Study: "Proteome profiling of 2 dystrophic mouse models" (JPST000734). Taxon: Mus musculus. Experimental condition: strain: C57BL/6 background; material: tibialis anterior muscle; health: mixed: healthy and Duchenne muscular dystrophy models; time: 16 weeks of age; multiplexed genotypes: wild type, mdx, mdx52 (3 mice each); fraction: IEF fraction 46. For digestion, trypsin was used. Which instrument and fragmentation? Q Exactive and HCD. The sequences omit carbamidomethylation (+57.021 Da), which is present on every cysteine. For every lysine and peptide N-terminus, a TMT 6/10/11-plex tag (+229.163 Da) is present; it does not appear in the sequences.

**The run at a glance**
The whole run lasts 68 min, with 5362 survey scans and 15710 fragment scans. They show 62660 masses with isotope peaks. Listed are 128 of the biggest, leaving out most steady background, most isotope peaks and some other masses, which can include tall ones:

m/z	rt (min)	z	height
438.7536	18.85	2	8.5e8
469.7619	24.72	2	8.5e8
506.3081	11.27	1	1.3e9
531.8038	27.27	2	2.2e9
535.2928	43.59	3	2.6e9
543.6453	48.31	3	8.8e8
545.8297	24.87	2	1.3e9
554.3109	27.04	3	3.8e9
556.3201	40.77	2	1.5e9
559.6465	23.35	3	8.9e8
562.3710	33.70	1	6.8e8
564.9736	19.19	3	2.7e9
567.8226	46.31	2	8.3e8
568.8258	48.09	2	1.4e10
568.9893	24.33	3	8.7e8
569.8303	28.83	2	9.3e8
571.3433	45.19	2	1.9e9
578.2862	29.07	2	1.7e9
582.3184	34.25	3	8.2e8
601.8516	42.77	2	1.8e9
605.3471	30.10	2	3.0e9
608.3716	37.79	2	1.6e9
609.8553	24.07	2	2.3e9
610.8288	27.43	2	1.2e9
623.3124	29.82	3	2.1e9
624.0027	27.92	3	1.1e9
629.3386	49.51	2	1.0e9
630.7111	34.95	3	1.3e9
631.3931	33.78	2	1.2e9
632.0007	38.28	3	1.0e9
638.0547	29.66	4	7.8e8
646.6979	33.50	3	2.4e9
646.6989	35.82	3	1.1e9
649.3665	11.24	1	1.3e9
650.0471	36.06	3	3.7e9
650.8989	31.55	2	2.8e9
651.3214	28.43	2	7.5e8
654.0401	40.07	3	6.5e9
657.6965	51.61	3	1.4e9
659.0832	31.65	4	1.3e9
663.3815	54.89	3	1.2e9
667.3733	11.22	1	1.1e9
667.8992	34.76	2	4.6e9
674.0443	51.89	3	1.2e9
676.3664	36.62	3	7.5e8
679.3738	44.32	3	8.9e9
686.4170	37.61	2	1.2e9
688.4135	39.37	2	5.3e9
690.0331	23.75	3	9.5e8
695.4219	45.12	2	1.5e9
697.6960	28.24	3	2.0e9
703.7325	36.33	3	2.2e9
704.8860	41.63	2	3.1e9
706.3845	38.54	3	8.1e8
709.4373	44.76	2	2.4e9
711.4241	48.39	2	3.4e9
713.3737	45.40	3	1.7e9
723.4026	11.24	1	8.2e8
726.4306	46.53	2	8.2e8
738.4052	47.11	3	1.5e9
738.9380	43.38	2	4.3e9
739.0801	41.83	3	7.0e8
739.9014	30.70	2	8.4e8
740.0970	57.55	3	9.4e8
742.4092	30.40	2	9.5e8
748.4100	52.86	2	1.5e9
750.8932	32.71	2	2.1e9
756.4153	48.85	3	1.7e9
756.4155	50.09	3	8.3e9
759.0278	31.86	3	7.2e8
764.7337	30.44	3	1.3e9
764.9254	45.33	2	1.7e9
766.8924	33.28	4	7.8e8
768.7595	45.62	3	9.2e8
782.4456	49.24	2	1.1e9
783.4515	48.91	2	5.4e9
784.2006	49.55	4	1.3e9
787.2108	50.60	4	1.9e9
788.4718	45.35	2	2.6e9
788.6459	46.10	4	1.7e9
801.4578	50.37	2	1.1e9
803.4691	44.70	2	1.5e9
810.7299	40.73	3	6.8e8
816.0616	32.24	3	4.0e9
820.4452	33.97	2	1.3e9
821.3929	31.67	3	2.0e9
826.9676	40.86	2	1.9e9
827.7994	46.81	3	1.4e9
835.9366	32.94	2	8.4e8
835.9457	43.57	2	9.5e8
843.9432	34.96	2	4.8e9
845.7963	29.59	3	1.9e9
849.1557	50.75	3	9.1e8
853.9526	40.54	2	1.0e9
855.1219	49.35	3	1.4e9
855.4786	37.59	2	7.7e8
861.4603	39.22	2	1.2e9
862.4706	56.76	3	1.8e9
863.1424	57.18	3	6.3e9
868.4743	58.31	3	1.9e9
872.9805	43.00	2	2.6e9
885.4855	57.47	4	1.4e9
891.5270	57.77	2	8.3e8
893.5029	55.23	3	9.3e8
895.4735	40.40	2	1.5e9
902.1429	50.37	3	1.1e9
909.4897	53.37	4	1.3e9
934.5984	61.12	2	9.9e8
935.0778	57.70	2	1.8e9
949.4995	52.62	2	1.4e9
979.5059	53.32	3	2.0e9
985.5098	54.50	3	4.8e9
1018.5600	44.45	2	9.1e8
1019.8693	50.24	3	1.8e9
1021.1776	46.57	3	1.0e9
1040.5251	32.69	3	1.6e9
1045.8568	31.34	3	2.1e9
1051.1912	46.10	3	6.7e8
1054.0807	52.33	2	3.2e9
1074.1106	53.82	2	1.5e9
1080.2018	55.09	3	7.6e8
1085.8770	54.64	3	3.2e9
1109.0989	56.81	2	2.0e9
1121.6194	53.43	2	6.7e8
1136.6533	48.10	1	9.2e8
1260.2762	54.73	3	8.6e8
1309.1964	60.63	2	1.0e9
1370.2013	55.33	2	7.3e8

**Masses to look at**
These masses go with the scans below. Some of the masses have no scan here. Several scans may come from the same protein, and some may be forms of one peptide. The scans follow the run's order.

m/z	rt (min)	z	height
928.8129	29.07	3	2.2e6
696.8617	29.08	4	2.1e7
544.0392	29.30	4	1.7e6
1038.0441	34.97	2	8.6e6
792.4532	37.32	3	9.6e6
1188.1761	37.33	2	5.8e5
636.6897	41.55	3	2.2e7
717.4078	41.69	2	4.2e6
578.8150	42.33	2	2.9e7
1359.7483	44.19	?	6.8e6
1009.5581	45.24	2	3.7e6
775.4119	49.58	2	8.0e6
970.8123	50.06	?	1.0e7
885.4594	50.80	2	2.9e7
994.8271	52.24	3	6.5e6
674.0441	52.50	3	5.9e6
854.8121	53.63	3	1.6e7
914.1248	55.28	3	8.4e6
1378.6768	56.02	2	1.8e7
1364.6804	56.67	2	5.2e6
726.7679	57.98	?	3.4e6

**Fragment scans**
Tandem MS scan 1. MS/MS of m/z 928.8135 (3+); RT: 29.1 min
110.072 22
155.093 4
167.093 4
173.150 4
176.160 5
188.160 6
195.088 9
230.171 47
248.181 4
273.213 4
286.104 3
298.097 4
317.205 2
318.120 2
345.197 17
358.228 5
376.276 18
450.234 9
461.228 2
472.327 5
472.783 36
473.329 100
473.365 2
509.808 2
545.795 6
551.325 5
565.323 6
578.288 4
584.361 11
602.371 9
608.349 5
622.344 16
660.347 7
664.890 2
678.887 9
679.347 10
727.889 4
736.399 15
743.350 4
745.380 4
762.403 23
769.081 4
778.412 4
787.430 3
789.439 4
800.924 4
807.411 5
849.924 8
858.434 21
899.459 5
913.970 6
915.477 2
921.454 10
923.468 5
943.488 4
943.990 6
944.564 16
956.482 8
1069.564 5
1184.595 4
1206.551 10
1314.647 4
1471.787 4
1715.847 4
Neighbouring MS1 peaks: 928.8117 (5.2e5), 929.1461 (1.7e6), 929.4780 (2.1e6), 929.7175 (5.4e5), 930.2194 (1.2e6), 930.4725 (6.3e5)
Marked peaks: 376.276 is y1 +K; 473.329 is y2 +P; 602.371 is y3 +E; 762.403 is y4 +C; 899.459 is y5 +H; 450.234 is y5++; 956.482 is y6 +G; 1069.564 is y7 +L; 1184.595 is y8 +D; 358.228 is b1 +Q; 944.564 is b4 +KNN[+0.9840]; 472.783 is b4++; 565.323 is b6++ +GQ; 622.344 is b7++ +N; 678.887 is b8++ +L; 1471.787 is b9 +D; 736.399 is b9++; 800.924 is b10++ +E; 1715.847 is b11 +D; 858.434 is b11++; 943.488 is b13++ +LG; 584.361 is y3-H2O; 745.380 is y4-NH3; 727.889 is b9-NH3++; 849.924 is b11-NH3++; 167.093 is GH-CO internal; 195.088 is GH internal; 298.097 is HC internal; 110.072 is Imm-H; 230.171 is tag ion; 943.990 is b13++ isotope
ID: QKNN[+0.9840]GQNLDEDLGHCEPK
Confidence: very high, 98%

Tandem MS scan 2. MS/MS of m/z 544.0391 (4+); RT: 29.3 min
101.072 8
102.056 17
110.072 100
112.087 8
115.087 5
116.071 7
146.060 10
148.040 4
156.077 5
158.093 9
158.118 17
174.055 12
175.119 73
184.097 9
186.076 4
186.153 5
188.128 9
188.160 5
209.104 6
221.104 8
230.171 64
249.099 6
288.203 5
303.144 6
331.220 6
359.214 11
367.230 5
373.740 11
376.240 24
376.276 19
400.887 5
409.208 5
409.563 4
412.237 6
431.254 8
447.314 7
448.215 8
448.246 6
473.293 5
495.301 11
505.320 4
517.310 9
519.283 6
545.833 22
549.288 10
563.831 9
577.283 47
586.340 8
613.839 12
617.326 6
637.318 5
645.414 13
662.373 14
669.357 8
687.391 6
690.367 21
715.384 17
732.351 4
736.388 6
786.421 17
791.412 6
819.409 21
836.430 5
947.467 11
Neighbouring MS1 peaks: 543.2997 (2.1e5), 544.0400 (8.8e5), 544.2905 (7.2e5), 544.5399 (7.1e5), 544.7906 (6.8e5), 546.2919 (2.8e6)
Marked peaks: no ion series assigned
ID: no reliable match

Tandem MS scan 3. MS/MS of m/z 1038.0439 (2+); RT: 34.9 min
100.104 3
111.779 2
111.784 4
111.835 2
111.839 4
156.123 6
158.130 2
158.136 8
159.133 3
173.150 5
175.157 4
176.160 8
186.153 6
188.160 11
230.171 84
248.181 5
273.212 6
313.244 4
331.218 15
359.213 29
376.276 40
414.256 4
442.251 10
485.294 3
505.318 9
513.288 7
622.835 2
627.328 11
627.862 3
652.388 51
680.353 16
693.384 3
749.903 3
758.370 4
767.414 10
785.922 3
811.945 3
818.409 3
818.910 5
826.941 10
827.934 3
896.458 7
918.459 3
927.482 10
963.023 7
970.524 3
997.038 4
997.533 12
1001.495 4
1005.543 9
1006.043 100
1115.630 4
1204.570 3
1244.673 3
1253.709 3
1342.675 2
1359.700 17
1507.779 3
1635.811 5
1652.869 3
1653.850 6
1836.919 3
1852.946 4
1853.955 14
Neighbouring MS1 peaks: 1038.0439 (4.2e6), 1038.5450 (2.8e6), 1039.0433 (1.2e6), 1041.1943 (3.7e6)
Marked peaks: 376.276 is y1 +K; 505.318 is y2 +E; 652.388 is y3 +F; 767.414 is y4 +D; 896.458 is y5 +E; 1253.709 is y6 +K; 749.903 is y8++ +NM; 359.213 is b1 +E; 1652.869 is y10-CH4SO; 442.251 is b2-CH4SO; 513.288 is b3-CH4SO; 627.328 is b4-CH4SO; 758.370 is b5-CH4SO; 1115.630 is b6-CH4SO; 1244.673 is b7-CH4SO; 1359.700 is b8-CH4SO; 1635.811 is b10-CH4SO; 331.218 is a1; 1006.043 is parent-CH4SO++; 230.171 is tag ion
ID: EM[+15.9949]ANMKEDFEK
Confidence: moderate, 80%
Runners-up: EMANM[+15.9949]KEDFEK - very low, 15%
Too few site-determining ions to place the modification firmly.

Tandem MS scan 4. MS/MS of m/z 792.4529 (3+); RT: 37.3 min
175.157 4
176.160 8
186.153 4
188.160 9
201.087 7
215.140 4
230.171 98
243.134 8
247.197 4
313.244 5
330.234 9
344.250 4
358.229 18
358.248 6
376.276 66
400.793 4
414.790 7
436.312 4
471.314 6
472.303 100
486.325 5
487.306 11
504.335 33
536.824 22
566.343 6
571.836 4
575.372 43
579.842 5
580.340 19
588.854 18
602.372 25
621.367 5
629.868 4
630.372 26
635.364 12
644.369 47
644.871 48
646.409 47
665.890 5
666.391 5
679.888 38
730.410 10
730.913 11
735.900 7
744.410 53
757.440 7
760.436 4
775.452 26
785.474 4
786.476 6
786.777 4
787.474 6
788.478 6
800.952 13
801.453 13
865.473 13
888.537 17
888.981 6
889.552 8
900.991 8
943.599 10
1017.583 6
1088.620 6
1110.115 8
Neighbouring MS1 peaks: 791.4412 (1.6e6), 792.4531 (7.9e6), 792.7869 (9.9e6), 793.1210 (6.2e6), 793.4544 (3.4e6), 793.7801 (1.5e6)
Marked peaks: 376.276 is y1 +K; 504.335 is y2 +Q; 575.372 is y3 +A; 646.409 is y4 +A; 775.452 is y5 +E; 888.537 is y6 +L; 1017.583 is y7 +E; 1088.620 is y8 +A; 358.229 is b1 +Q; 358.248 is b2++ +K; 414.790 is b3++ +L; 943.599 is b4 +D; 472.303 is b4++; 536.824 is b5++ +E; 580.340 is b6++ +S; 644.369 is b7++ +Q; 679.888 is b8++ +A; 744.410 is b9++ +E; 800.952 is b10++ +L; 865.473 is b11++ +E; 900.991 is b12++ +A; 486.325 is y2-H2O; 487.306 is y2-NH3; 757.440 is y5-H2O; 635.364 is b7-H2O++; 735.900 is b9-NH3++; 330.234 is a1; 786.777 is parent-NH3+++; 201.087 is AE internal; 215.140 is EL-CO internal; 243.134 is EL internal; 230.171 is tag ion; 644.871 is b7++ isotope; 801.453 is b10++ isotope
ID: QKLDESQAELEAAQK
Confidence: very high, 99%

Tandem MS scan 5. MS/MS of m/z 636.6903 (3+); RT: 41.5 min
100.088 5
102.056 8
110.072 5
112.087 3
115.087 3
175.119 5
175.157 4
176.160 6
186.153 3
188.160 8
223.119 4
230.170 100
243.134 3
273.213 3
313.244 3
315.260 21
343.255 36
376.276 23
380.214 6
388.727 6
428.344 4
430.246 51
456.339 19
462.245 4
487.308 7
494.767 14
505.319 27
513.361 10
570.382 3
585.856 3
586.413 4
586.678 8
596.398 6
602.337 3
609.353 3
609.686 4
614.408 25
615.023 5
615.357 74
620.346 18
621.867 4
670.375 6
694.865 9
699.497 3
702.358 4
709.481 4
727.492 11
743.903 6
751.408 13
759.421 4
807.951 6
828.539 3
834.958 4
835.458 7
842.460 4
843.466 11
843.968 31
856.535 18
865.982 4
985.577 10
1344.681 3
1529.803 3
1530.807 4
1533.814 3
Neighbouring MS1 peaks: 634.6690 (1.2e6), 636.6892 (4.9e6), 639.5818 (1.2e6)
Marked peaks: 376.276 is y1 +K; 505.319 is y2 +E; 620.346 is y3 +D; 388.727 is y4++ +R; 462.245 is y5++ +M[+15.9949]; 343.255 is b1 +L; 456.339 is b2 +L; 513.361 is b3 +G; 614.408 is b4 +T; 727.492 is b5 +L; 856.535 is b6 +E; 985.577 is b7 +E; 487.308 is y2-H2O; 602.337 is y3-H2O; 759.421 is y4-NH3; 380.214 is y4-NH3++; 430.246 is y5-CH4SO++; 596.398 is b4-H2O; 709.481 is b5-H2O; 315.260 is a1; 428.344 is a2; 586.413 is a4; 699.497 is a5; 828.539 is a6; 615.357 is parent-CH4SO+++; 102.056 is Imm-E; 112.087 is Imm-R-NH3; 230.170 is tag ion
ID: LLGTLEEM[+15.9949]RDEK
Confidence: very high, 99%

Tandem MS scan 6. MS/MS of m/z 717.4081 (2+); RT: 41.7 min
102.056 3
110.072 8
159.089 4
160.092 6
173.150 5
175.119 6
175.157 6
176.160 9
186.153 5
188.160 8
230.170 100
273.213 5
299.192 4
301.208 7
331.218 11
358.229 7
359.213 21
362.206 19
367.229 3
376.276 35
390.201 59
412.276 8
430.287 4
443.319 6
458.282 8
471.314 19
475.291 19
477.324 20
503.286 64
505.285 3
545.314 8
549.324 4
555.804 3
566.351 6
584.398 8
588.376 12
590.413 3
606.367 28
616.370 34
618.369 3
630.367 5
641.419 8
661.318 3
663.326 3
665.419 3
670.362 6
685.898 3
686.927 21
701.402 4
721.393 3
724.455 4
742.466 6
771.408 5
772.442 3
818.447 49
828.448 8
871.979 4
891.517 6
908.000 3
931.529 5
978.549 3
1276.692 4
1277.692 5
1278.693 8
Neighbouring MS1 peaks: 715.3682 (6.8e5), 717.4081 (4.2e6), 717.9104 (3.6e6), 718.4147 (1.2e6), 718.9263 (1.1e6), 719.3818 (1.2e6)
Marked peaks: 376.276 is y1 +K; 477.324 is y2 +T; 606.367 is y3 +E; 721.393 is y4 +N[+0.9840]; 818.447 is y5 +P; 931.529 is y6 +I; 390.201 is b1 +C; 503.286 is b2 +I; 616.370 is b3 +I; 828.448 is b5 +PN[+0.9840]; 362.206 is a1; 475.291 is a2; 588.376 is a3; 102.056 is Imm-E; 230.170 is tag ion
ID: CIIPN[+0.9840]ETK
Confidence: low, 50%
Runners-up: CLIPN[+0.9840]ETK - low, 50%
These differ only by I and L, which have the same mass.

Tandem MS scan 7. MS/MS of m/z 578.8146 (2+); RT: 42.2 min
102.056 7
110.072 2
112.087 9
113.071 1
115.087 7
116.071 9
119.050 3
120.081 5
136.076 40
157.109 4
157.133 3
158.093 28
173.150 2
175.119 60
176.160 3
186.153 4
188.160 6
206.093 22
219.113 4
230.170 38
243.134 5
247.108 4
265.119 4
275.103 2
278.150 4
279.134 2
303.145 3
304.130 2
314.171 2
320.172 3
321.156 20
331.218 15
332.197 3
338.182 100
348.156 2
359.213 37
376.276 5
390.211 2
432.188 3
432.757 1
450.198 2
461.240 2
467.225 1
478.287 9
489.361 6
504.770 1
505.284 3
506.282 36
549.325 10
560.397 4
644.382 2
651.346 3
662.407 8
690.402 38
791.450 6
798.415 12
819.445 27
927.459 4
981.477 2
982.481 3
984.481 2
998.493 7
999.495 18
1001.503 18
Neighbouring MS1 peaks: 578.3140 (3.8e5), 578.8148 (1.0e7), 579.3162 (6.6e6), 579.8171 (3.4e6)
Marked peaks: 175.119 is y1 +R; 338.182 is y2 +Y; 467.225 is y3 +E; 651.346 is y5 +AL; 798.415 is y6 +F; 359.213 is b1 +E; 506.282 is b2 +F; 690.402 is b4 +AL; 819.445 is b5 +E; 157.109 is y1-H2O; 158.093 is y1-NH3; 320.172 is y2-H2O; 321.156 is y2-NH3; 450.198 is y3-NH3; 331.218 is a1; 478.287 is a2; 549.325 is a3; 662.407 is a4; 791.450 is a5; 219.113 is FA internal; 243.134 is LE internal; 314.171 is ALE internal; 332.197 is FAL internal; 461.240 is FALE internal; 102.056 is Imm-E; 112.087 is Imm-R-NH3; 120.081 is Imm-F; 136.076 is Imm-Y; 230.170 is tag ion
ID: EFALEYR
Confidence: high, 95%

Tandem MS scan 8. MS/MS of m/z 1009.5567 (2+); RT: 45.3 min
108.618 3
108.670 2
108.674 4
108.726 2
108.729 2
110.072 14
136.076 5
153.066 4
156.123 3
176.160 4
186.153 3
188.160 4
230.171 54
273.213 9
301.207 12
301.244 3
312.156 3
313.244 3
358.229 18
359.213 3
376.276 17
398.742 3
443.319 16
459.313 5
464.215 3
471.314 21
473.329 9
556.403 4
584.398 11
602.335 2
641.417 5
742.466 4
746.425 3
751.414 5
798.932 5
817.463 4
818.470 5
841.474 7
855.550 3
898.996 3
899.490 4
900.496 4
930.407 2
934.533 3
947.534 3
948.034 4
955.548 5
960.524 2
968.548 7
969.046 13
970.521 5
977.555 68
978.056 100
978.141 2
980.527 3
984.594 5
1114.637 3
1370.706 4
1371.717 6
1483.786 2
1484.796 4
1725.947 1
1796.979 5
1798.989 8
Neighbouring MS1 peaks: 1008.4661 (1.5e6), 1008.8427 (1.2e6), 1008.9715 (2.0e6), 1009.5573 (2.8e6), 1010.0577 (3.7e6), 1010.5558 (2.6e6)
Marked peaks: 376.276 is y1 +K; 602.335 is y3 +D[-18.0106]E; 301.207 is b1 +A; 358.229 is b2 +G; 471.314 is b3 +L; 584.398 is b4 +L; 641.417 is b5 +G; 742.466 is b6 +T; 855.550 is b7 +L; 984.594 is b8 +E; 841.474 is y5-CH4SO; 970.521 is y6-CH4SO; 1370.706 is y10-CH4SO; 273.213 is a1; 443.319 is a3; 556.403 is a4; 977.555 is parent-CH4SO++; 230.171 is tag ion; 978.056 is parent-CH4SO++ isotope; 1371.717 is y10-CH4SO isotope
ID: AGLLGTLEEM[+15.9949]RD[-18.0106]EK
Confidence: moderate, 70%
Runners-up: AGLLGTLEEM[+15.9949]RDE[-18.0106]K - very low, 15%; something unlisted - very low, 15%
Too few site-determining ions to place the modification firmly.

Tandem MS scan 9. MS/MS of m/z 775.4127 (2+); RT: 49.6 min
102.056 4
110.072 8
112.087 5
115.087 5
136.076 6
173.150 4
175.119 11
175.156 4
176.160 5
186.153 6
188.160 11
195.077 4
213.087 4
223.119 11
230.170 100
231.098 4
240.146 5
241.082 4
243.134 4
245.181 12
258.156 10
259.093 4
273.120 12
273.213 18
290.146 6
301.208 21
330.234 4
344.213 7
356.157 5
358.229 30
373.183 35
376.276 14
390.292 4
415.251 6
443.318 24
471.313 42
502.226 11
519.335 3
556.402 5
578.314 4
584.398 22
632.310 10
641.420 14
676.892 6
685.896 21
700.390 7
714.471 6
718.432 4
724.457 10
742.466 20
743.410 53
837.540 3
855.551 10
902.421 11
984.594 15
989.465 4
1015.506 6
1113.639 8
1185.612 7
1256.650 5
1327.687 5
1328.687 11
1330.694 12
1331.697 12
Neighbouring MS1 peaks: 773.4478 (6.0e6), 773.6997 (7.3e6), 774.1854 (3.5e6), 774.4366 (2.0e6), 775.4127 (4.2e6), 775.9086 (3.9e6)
Marked peaks: 290.146 is y2 +RD; 301.208 is b1 +A; 358.229 is b2 +G; 471.313 is b3 +L; 584.398 is b4 +L; 641.420 is b5 +G; 742.466 is b6 +T; 855.551 is b7 +L; 984.594 is b8 +E; 1113.639 is b9 +E; 273.120 is y2-NH3; 373.183 is y3-CH4SO; 502.226 is y4-CH4SO; 902.421 is y8-CH4SO; 1015.506 is y9-CH4SO; 1185.612 is y11-CH4SO; 724.457 is b6-H2O; 837.540 is b7-H2O; 273.213 is a1; 330.234 is a2; 443.318 is a3; 556.402 is a4; 714.471 is a6; 743.410 is parent-CH4SO++; 102.056 is Imm-E; 112.087 is Imm-R-NH3; 230.170 is tag ion
ID: AGLLGTLEEM[+15.9949]RD
Confidence: very high, 99%

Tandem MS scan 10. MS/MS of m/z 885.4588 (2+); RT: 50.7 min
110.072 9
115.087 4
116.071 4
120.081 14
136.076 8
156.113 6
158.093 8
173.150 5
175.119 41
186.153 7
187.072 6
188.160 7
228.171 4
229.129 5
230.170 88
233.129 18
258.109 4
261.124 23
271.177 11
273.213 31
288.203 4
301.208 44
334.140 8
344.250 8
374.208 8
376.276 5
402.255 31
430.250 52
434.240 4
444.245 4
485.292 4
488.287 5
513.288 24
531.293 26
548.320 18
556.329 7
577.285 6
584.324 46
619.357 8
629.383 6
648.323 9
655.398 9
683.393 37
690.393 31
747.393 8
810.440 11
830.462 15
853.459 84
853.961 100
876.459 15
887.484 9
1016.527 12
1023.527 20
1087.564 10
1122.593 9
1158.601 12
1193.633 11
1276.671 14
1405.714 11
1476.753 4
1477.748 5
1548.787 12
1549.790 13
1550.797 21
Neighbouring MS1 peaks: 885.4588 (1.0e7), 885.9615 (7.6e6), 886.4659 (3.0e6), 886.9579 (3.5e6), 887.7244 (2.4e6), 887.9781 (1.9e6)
Marked peaks: 175.119 is y1 +R; 288.203 is y2 +L; 548.320 is y4 +PY; 619.357 is y5 +A; 690.393 is y6 +A; 876.459 is y8 +GE; 1023.527 is y9 +F; 1122.593 is y10 +V; 1193.633 is y11 +A; 301.208 is b1 +A; 430.250 is b2 +E; 577.285 is b3 +M[+15.9949]; 648.323 is b4 +A; 747.393 is b5 +V; 158.093 is y1-NH3; 271.177 is y2-NH3; 434.240 is y3-NH3; 531.293 is y4-NH3; 1276.671 is y12-CH4SO; 1405.714 is y13-CH4SO; 513.288 is b3-CH4SO; 584.324 is b4-CH4SO; 683.393 is b5-CH4SO; 830.462 is b6-CH4SO; 887.484 is b7-CH4SO; 1016.527 is b8-CH4SO; 1087.564 is b9-CH4SO; 1158.601 is b10-CH4SO; 273.213 is a1; 402.255 is a2; 853.459 is parent-CH4SO++; 258.109 is GEA internal; 334.140 is FGE internal; 374.208 is PYL internal; 120.081 is Imm-F; 136.076 is Imm-Y; 230.170 is tag ion; 853.961 is parent-CH4SO++ isotope
ID: AEM[+15.9949]AVFGEAAPYLR
Confidence: very high, 99%

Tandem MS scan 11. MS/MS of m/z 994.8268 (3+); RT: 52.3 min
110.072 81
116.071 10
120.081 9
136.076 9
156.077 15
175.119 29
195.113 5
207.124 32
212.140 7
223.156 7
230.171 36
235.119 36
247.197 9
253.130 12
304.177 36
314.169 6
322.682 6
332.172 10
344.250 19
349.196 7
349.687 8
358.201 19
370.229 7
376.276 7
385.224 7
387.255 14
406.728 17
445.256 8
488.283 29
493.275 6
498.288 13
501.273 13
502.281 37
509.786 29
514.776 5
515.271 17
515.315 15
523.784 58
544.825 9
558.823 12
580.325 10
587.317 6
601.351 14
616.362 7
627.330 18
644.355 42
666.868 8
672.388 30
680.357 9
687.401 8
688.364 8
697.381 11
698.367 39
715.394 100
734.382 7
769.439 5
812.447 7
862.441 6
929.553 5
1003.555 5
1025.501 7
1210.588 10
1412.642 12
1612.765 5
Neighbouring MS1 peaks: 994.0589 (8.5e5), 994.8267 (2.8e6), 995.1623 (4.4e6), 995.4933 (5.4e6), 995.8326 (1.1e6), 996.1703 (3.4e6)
Marked peaks: 175.119 is y1 +R; 387.255 is b1 +R[+0.9840]; 515.315 is b2 +Q; 644.355 is b3 +E; 322.682 is b3++; 715.394 is b4 +A; 358.201 is b4++; 812.447 is b5 +P; 406.728 is b5++; 523.784 is b7++ +PH; 580.325 is b8++ +I; 697.381 is b10++ +FS; 587.317 is y5-CH4SO; 734.382 is y6-CH4SO; 862.441 is y7-CH4SO; 1025.501 is y8-CH4SO; 1210.588 is y10-CH4SO; 1412.642 is y12-CH4SO; 1612.765 is y14-CH4SO; 498.288 is b2-NH3; 627.330 is b3-NH3; 314.169 is b3-NH3++; 698.367 is b4-NH3; 349.196 is b4-H2O++; 349.687 is b4-NH3++; 514.776 is b7-H2O++; 515.271 is b7-NH3++; 688.364 is b10-H2O++; 616.362 is a3; 687.401 is a4; 195.113 is PP internal; 207.124 is PH-CO internal; 235.119 is PH internal; 332.172 is PPH internal; 445.256 is PPHI internal; 110.072 is Imm-H; 120.081 is Imm-F; 136.076 is Imm-Y; 230.171 is tag ion
ID: R[+0.9840]QEAPPHIFSISDNAYQFM[+15.9949]LTDR
Confidence: very low, 30%
Runners-up: RQ[+0.9840]EAPPHIFSISDNAYQFM[+15.9949]LTDR - very low, 10%; something unlisted - low, 60%
Too few site-determining ions to place the modification firmly.

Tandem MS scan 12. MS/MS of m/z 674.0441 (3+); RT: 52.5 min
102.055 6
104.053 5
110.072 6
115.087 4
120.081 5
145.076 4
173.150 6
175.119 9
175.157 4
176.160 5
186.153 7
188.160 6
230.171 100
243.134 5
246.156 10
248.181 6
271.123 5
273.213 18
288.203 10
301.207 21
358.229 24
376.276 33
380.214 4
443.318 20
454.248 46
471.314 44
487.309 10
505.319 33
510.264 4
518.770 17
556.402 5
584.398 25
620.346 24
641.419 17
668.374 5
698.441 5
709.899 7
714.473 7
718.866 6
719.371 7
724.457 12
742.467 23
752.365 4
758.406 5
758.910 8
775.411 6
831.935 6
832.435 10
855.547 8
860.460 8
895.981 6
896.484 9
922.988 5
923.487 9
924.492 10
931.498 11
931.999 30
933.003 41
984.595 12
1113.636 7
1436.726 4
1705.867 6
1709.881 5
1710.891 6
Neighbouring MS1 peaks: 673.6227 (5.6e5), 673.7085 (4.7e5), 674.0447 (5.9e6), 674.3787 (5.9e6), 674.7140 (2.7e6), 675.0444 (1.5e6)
Against scan 5, the neutral mass is about 112.06 Da heavier. Recurring here: that scan's y1, y2 and y3.
Marked peaks: 376.276 is y1 +K; 505.319 is y2 +E; 620.346 is y3 +D; 454.248 is y5++ +MR; 518.770 is y6++ +E; 1436.726 is y10; 718.866 is y10++; 775.411 is y11++ +L; 860.460 is y13++ +GL; 301.207 is b1 +A; 358.229 is b2 +G; 471.314 is b3 +L; 584.398 is b4 +L; 641.419 is b5 +G; 742.467 is b6 +T; 855.547 is b7 +L; 984.595 is b8 +E; 1113.636 is b9 +E; 758.406 is b12++ +MRD; 487.309 is y2-H2O; 380.214 is y4-NH3++; 724.457 is b6-H2O; 273.213 is a1; 443.318 is a3; 556.402 is a4; 714.473 is a6; 668.374 is parent-NH3+++; 243.134 is LE internal; 102.055 is Imm-E; 104.053 is Imm-M; 230.171 is tag ion; 719.371 is y10++ isotope; 758.910 is b12++ isotope
ID: AGLLGTLEEMRDEK
Confidence: very high, 99%

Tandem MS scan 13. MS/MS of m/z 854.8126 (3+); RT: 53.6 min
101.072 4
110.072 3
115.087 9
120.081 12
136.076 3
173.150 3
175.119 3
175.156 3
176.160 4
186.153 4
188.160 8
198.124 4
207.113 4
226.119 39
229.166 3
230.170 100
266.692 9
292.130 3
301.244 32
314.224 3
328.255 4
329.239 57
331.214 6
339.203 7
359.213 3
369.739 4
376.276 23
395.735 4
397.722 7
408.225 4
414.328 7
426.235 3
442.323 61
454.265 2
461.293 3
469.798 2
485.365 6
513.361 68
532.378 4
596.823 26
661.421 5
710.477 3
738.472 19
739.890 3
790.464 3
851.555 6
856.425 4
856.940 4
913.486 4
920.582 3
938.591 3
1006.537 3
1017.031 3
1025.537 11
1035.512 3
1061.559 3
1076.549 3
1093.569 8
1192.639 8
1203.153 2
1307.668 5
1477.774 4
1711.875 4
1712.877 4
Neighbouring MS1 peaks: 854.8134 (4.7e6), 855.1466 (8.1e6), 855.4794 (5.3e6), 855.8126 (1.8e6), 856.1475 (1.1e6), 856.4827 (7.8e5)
Marked peaks: 376.276 is y1 +K; 532.378 is y2 +R; 266.692 is y2++; 661.421 is y3 +E; 331.214 is y3++; 790.464 is y4 +E; 395.735 is y4++; 1006.537 is y6 +SE; 1093.569 is y7 +S; 1192.639 is y8 +V; 596.823 is y8++; 1307.668 is y9 +D; 1477.774 is y11 +GL; 1711.875 is y13 +SF; 1025.537 is y16++ +PQI; 329.239 is b1 +V; 442.323 is b2 +L; 513.361 is b3 +A; 738.472 is b5 +PQ; 851.555 is b6 +I; 938.591 is b7 +S; 1076.549 is y7-NH3; 1017.031 is y16-NH3++; 920.582 is b7-H2O; 301.244 is a1; 414.328 is a2; 485.365 is a3; 710.477 is a5; 198.124 is PQ-CO internal; 226.119 is PQ internal; 292.130 is SFG internal; 339.203 is PQI internal; 426.235 is PQIS internal; 101.072 is Imm-Q; 120.081 is Imm-F; 230.170 is tag ion; 1712.877 is y13 isotope
ID: VLAPQISFGLDVSSEEERK
Confidence: very high, 99%

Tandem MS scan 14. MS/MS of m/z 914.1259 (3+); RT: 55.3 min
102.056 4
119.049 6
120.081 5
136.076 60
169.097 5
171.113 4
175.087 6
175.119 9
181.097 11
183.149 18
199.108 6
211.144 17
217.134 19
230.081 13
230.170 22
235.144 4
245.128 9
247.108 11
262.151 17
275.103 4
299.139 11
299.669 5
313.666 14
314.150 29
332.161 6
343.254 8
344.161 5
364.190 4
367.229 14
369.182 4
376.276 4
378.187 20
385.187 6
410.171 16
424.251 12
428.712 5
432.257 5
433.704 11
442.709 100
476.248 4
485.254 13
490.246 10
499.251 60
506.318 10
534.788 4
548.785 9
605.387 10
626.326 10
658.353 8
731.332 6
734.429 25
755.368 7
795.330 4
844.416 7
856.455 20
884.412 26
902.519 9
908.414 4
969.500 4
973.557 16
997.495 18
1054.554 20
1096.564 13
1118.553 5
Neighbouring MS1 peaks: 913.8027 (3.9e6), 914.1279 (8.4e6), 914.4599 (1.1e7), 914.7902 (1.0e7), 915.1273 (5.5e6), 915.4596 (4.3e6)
Marked peaks: 175.119 is y1 +R; 262.151 is y2 +S; 795.330 is y6; 908.414 is y7 +I; 1118.553 is y9 +PL; 367.229 is b1 +H; 424.251 is b2 +G; 626.326 is b3 +W[+15.9949]; 313.666 is b3++; 755.368 is b4 +E; 378.187 is b4++; 884.412 is b5 +E; 442.709 is b5++; 997.495 is b6 +L; 499.251 is b6++; 1096.564 is b7 +V; 548.785 is b7++; 731.332 is y6-CH4SO; 844.416 is y7-CH4SO; 1054.554 is y9-CH4SO; 369.182 is b4-H2O++; 433.704 is b5-H2O++; 490.246 is b6-H2O++; 969.500 is a6; 183.149 is PL-CO internal; 211.144 is PL internal; 102.056 is Imm-E; 136.076 is Imm-Y; 230.170 is tag ion
ID: HGW[+15.9949]EELVYYTVPLIQEM[+15.9949]ESR
Confidence: high, 90%

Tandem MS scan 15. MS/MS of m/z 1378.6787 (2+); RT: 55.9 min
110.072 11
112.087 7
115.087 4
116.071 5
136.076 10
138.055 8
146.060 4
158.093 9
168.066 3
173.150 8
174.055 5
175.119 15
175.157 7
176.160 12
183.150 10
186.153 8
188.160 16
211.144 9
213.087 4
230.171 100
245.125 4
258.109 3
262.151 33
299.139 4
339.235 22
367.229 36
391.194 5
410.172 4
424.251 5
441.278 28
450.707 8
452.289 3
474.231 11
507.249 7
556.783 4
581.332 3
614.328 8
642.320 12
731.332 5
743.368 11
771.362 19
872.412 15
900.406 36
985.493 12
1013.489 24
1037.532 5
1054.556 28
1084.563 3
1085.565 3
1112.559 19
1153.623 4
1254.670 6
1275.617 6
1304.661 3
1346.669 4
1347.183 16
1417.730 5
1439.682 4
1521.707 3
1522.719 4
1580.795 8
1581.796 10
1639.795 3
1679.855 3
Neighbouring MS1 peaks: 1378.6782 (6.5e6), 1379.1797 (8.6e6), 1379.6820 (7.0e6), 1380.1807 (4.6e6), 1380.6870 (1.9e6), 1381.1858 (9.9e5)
Compared with scan 14, the neutral mass is about 15.99 Da heavier. The peaks in common include scan 14's b1, b2, y1 and y2. Shifted by that mass: scan 14's b3 to 642.320, b4 to 771.362, b5 to 900.406, b6 to 1013.489, b7 to 1112.559.
Marked peaks: 175.119 is y1 +R; 262.151 is y2 +S; 391.194 is y3 +E; 367.229 is b1 +H; 424.251 is b2 +G; 642.320 is b3 +W[+31.9898]; 771.362 is b4 +E; 900.406 is b5 +E; 1013.489 is b6 +L; 1112.559 is b7 +V; 1275.617 is b8 +Y; 158.093 is y1-NH3; 245.125 is y2-NH3; 474.231 is y4-CH4SO; 731.332 is y6-CH4SO; 1054.556 is y9-CH4SO; 1153.623 is y10-CH4SO; 1254.670 is y11-CH4SO; 1417.730 is y12-CH4SO; 1580.795 is y13-CH4SO; 1679.855 is y14-CH4SO; 339.235 is a1; 614.328 is a3; 743.368 is a4; 872.412 is a5; 985.493 is a6; 1084.563 is a7; 452.289 is PLIQ internal; 581.332 is PLIQE internal; 110.072 is Imm-H; 112.087 is Imm-R-NH3; 136.076 is Imm-Y; 230.171 is tag ion; 1085.565 is a7 isotope; 1581.796 is y13-CH4SO isotope
ID: HGW[+31.9898]EELVYYTVPLIQEM[+15.9949]ESR
Confidence: moderate, 70%
Runners-up: HGW[+31.9898]EELVYYTVP[+15.9949]LIQEMESR - very low, 20%
Too few site-determining ions to place the modification firmly.

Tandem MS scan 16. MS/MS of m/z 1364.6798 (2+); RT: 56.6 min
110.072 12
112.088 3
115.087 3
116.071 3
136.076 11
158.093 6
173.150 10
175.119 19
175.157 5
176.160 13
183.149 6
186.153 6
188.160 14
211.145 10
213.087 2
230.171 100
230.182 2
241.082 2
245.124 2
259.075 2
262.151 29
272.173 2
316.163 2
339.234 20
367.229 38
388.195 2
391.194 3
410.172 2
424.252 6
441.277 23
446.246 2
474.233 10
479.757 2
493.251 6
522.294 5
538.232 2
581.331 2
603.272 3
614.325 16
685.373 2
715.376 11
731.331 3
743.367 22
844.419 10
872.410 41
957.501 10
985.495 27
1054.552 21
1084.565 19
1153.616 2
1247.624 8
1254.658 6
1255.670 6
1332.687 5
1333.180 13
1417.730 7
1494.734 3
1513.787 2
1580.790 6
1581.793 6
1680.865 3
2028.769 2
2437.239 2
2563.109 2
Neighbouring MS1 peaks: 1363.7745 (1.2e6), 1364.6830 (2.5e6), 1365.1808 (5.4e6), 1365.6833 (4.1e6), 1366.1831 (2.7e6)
Against scan 14, the neutral mass is about 12.01 Da lighter. Shared peaks include scan 14's b1, b2, y1 and y2. Shifted by that mass: scan 14's b3 to 614.325, b4 to 743.367, b5 to 872.410, b6 to 985.495, b7 to 1084.565.
Marked peaks: 175.119 is y1 +R; 262.151 is y2 +S; 391.194 is y3 +E; 538.232 is y4 +M[+15.9949]; 367.229 is b1 +H; 424.252 is b2 +G; 614.325 is b3 +W[+3.9949]; 743.367 is b4 +E; 872.410 is b5 +E; 985.495 is b6 +L; 1084.565 is b7 +V; 1247.624 is b8 +Y; 158.093 is y1-NH3; 245.124 is y2-NH3; 474.233 is y4-CH4SO; 603.272 is y5-CH4SO; 731.331 is y6-CH4SO; 1054.552 is y9-CH4SO; 1153.616 is y10-CH4SO; 1417.730 is y12-CH4SO; 1580.790 is y13-CH4SO; 339.234 is a1; 715.376 is a4; 844.419 is a5; 957.501 is a6; 1332.687 is parent-CH4SO++; 183.149 is PL-CO internal; 211.145 is PL internal; 581.331 is PLIQE internal; 110.072 is Imm-H; 112.088 is Imm-R-NH3; 136.076 is Imm-Y; 230.171 is tag ion; 1333.180 is parent-CH4SO++ isotope; 1581.793 is y13-CH4SO isotope
ID: HGW[+3.9949]EELVYYTVPLIQEM[+15.9949]ESR
Confidence: high, 85%
Runners-up: something unlisted - very low, 15%

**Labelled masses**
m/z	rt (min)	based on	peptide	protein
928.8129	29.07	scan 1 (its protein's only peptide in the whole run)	QKNN[+0.9840]GQNLDEDLGHCEPK	Grpel1 (rests on one peptide)
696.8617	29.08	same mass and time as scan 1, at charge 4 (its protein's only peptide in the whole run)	QKNN[+0.9840]GQNLDEDLGHCEPK	Grpel1 (rests on one peptide)
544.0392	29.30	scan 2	no label	-
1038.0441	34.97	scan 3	EM[+15.9949]ANMKEDFEK (site uncertain)	Myh4
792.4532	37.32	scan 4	QKLDESQAELEAAQK	a variant or close relative of Myh4
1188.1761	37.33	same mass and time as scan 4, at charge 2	QKLDESQAELEAAQK	a variant or close relative of Myh4
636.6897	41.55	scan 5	LLGTLEEM[+15.9949]RDEK	Myh4
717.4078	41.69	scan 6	CIIPN[+0.9840]ETK (I or L uncertain)	Myh4 (or a close relative)
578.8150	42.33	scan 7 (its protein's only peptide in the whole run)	EFALEYR	Fhod1 (or a close relative) (rests on one peptide)
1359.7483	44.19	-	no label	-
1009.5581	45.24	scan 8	AGLLGTLEEM[+15.9949]RD[-18.0106]EK (site uncertain)	Myh4
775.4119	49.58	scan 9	AGLLGTLEEM[+15.9949]RD	Myh4 (or a close relative)
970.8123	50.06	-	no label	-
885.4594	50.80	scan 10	AEM[+15.9949]AVFGEAAPYLR	Myh4 (or a close relative)
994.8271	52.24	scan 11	R[+0.9840]QEAPPHIFSISDNAYQFM[+15.9949]LTDR (only a guess)	Myh4 (or a close relative), if the peptide is right
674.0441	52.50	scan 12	AGLLGTLEEMRDEK	Myh4
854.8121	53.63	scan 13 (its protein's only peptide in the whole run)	VLAPQISFGLDVSSEEERK	Nqo2 (rests on one peptide)
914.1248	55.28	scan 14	HGW[+15.9949]EELVYYTVPLIQEM[+15.9949]ESR	Nipsnap2
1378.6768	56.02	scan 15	HGW[+31.9898]EELVYYTVPLIQEM[+15.9949]ESR (site uncertain)	Nipsnap2
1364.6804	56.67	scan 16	HGW[+3.9949]EELVYYTVPLIQEM[+15.9949]ESR	Nipsnap2
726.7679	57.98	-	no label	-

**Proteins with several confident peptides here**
- Scans 3, 4, 5, 6, 8, 9, 10 and 12: 7 peptides of Myosin-4 (Myh4, Q5SX39) or of its close relatives. Scan 11 may belong here too.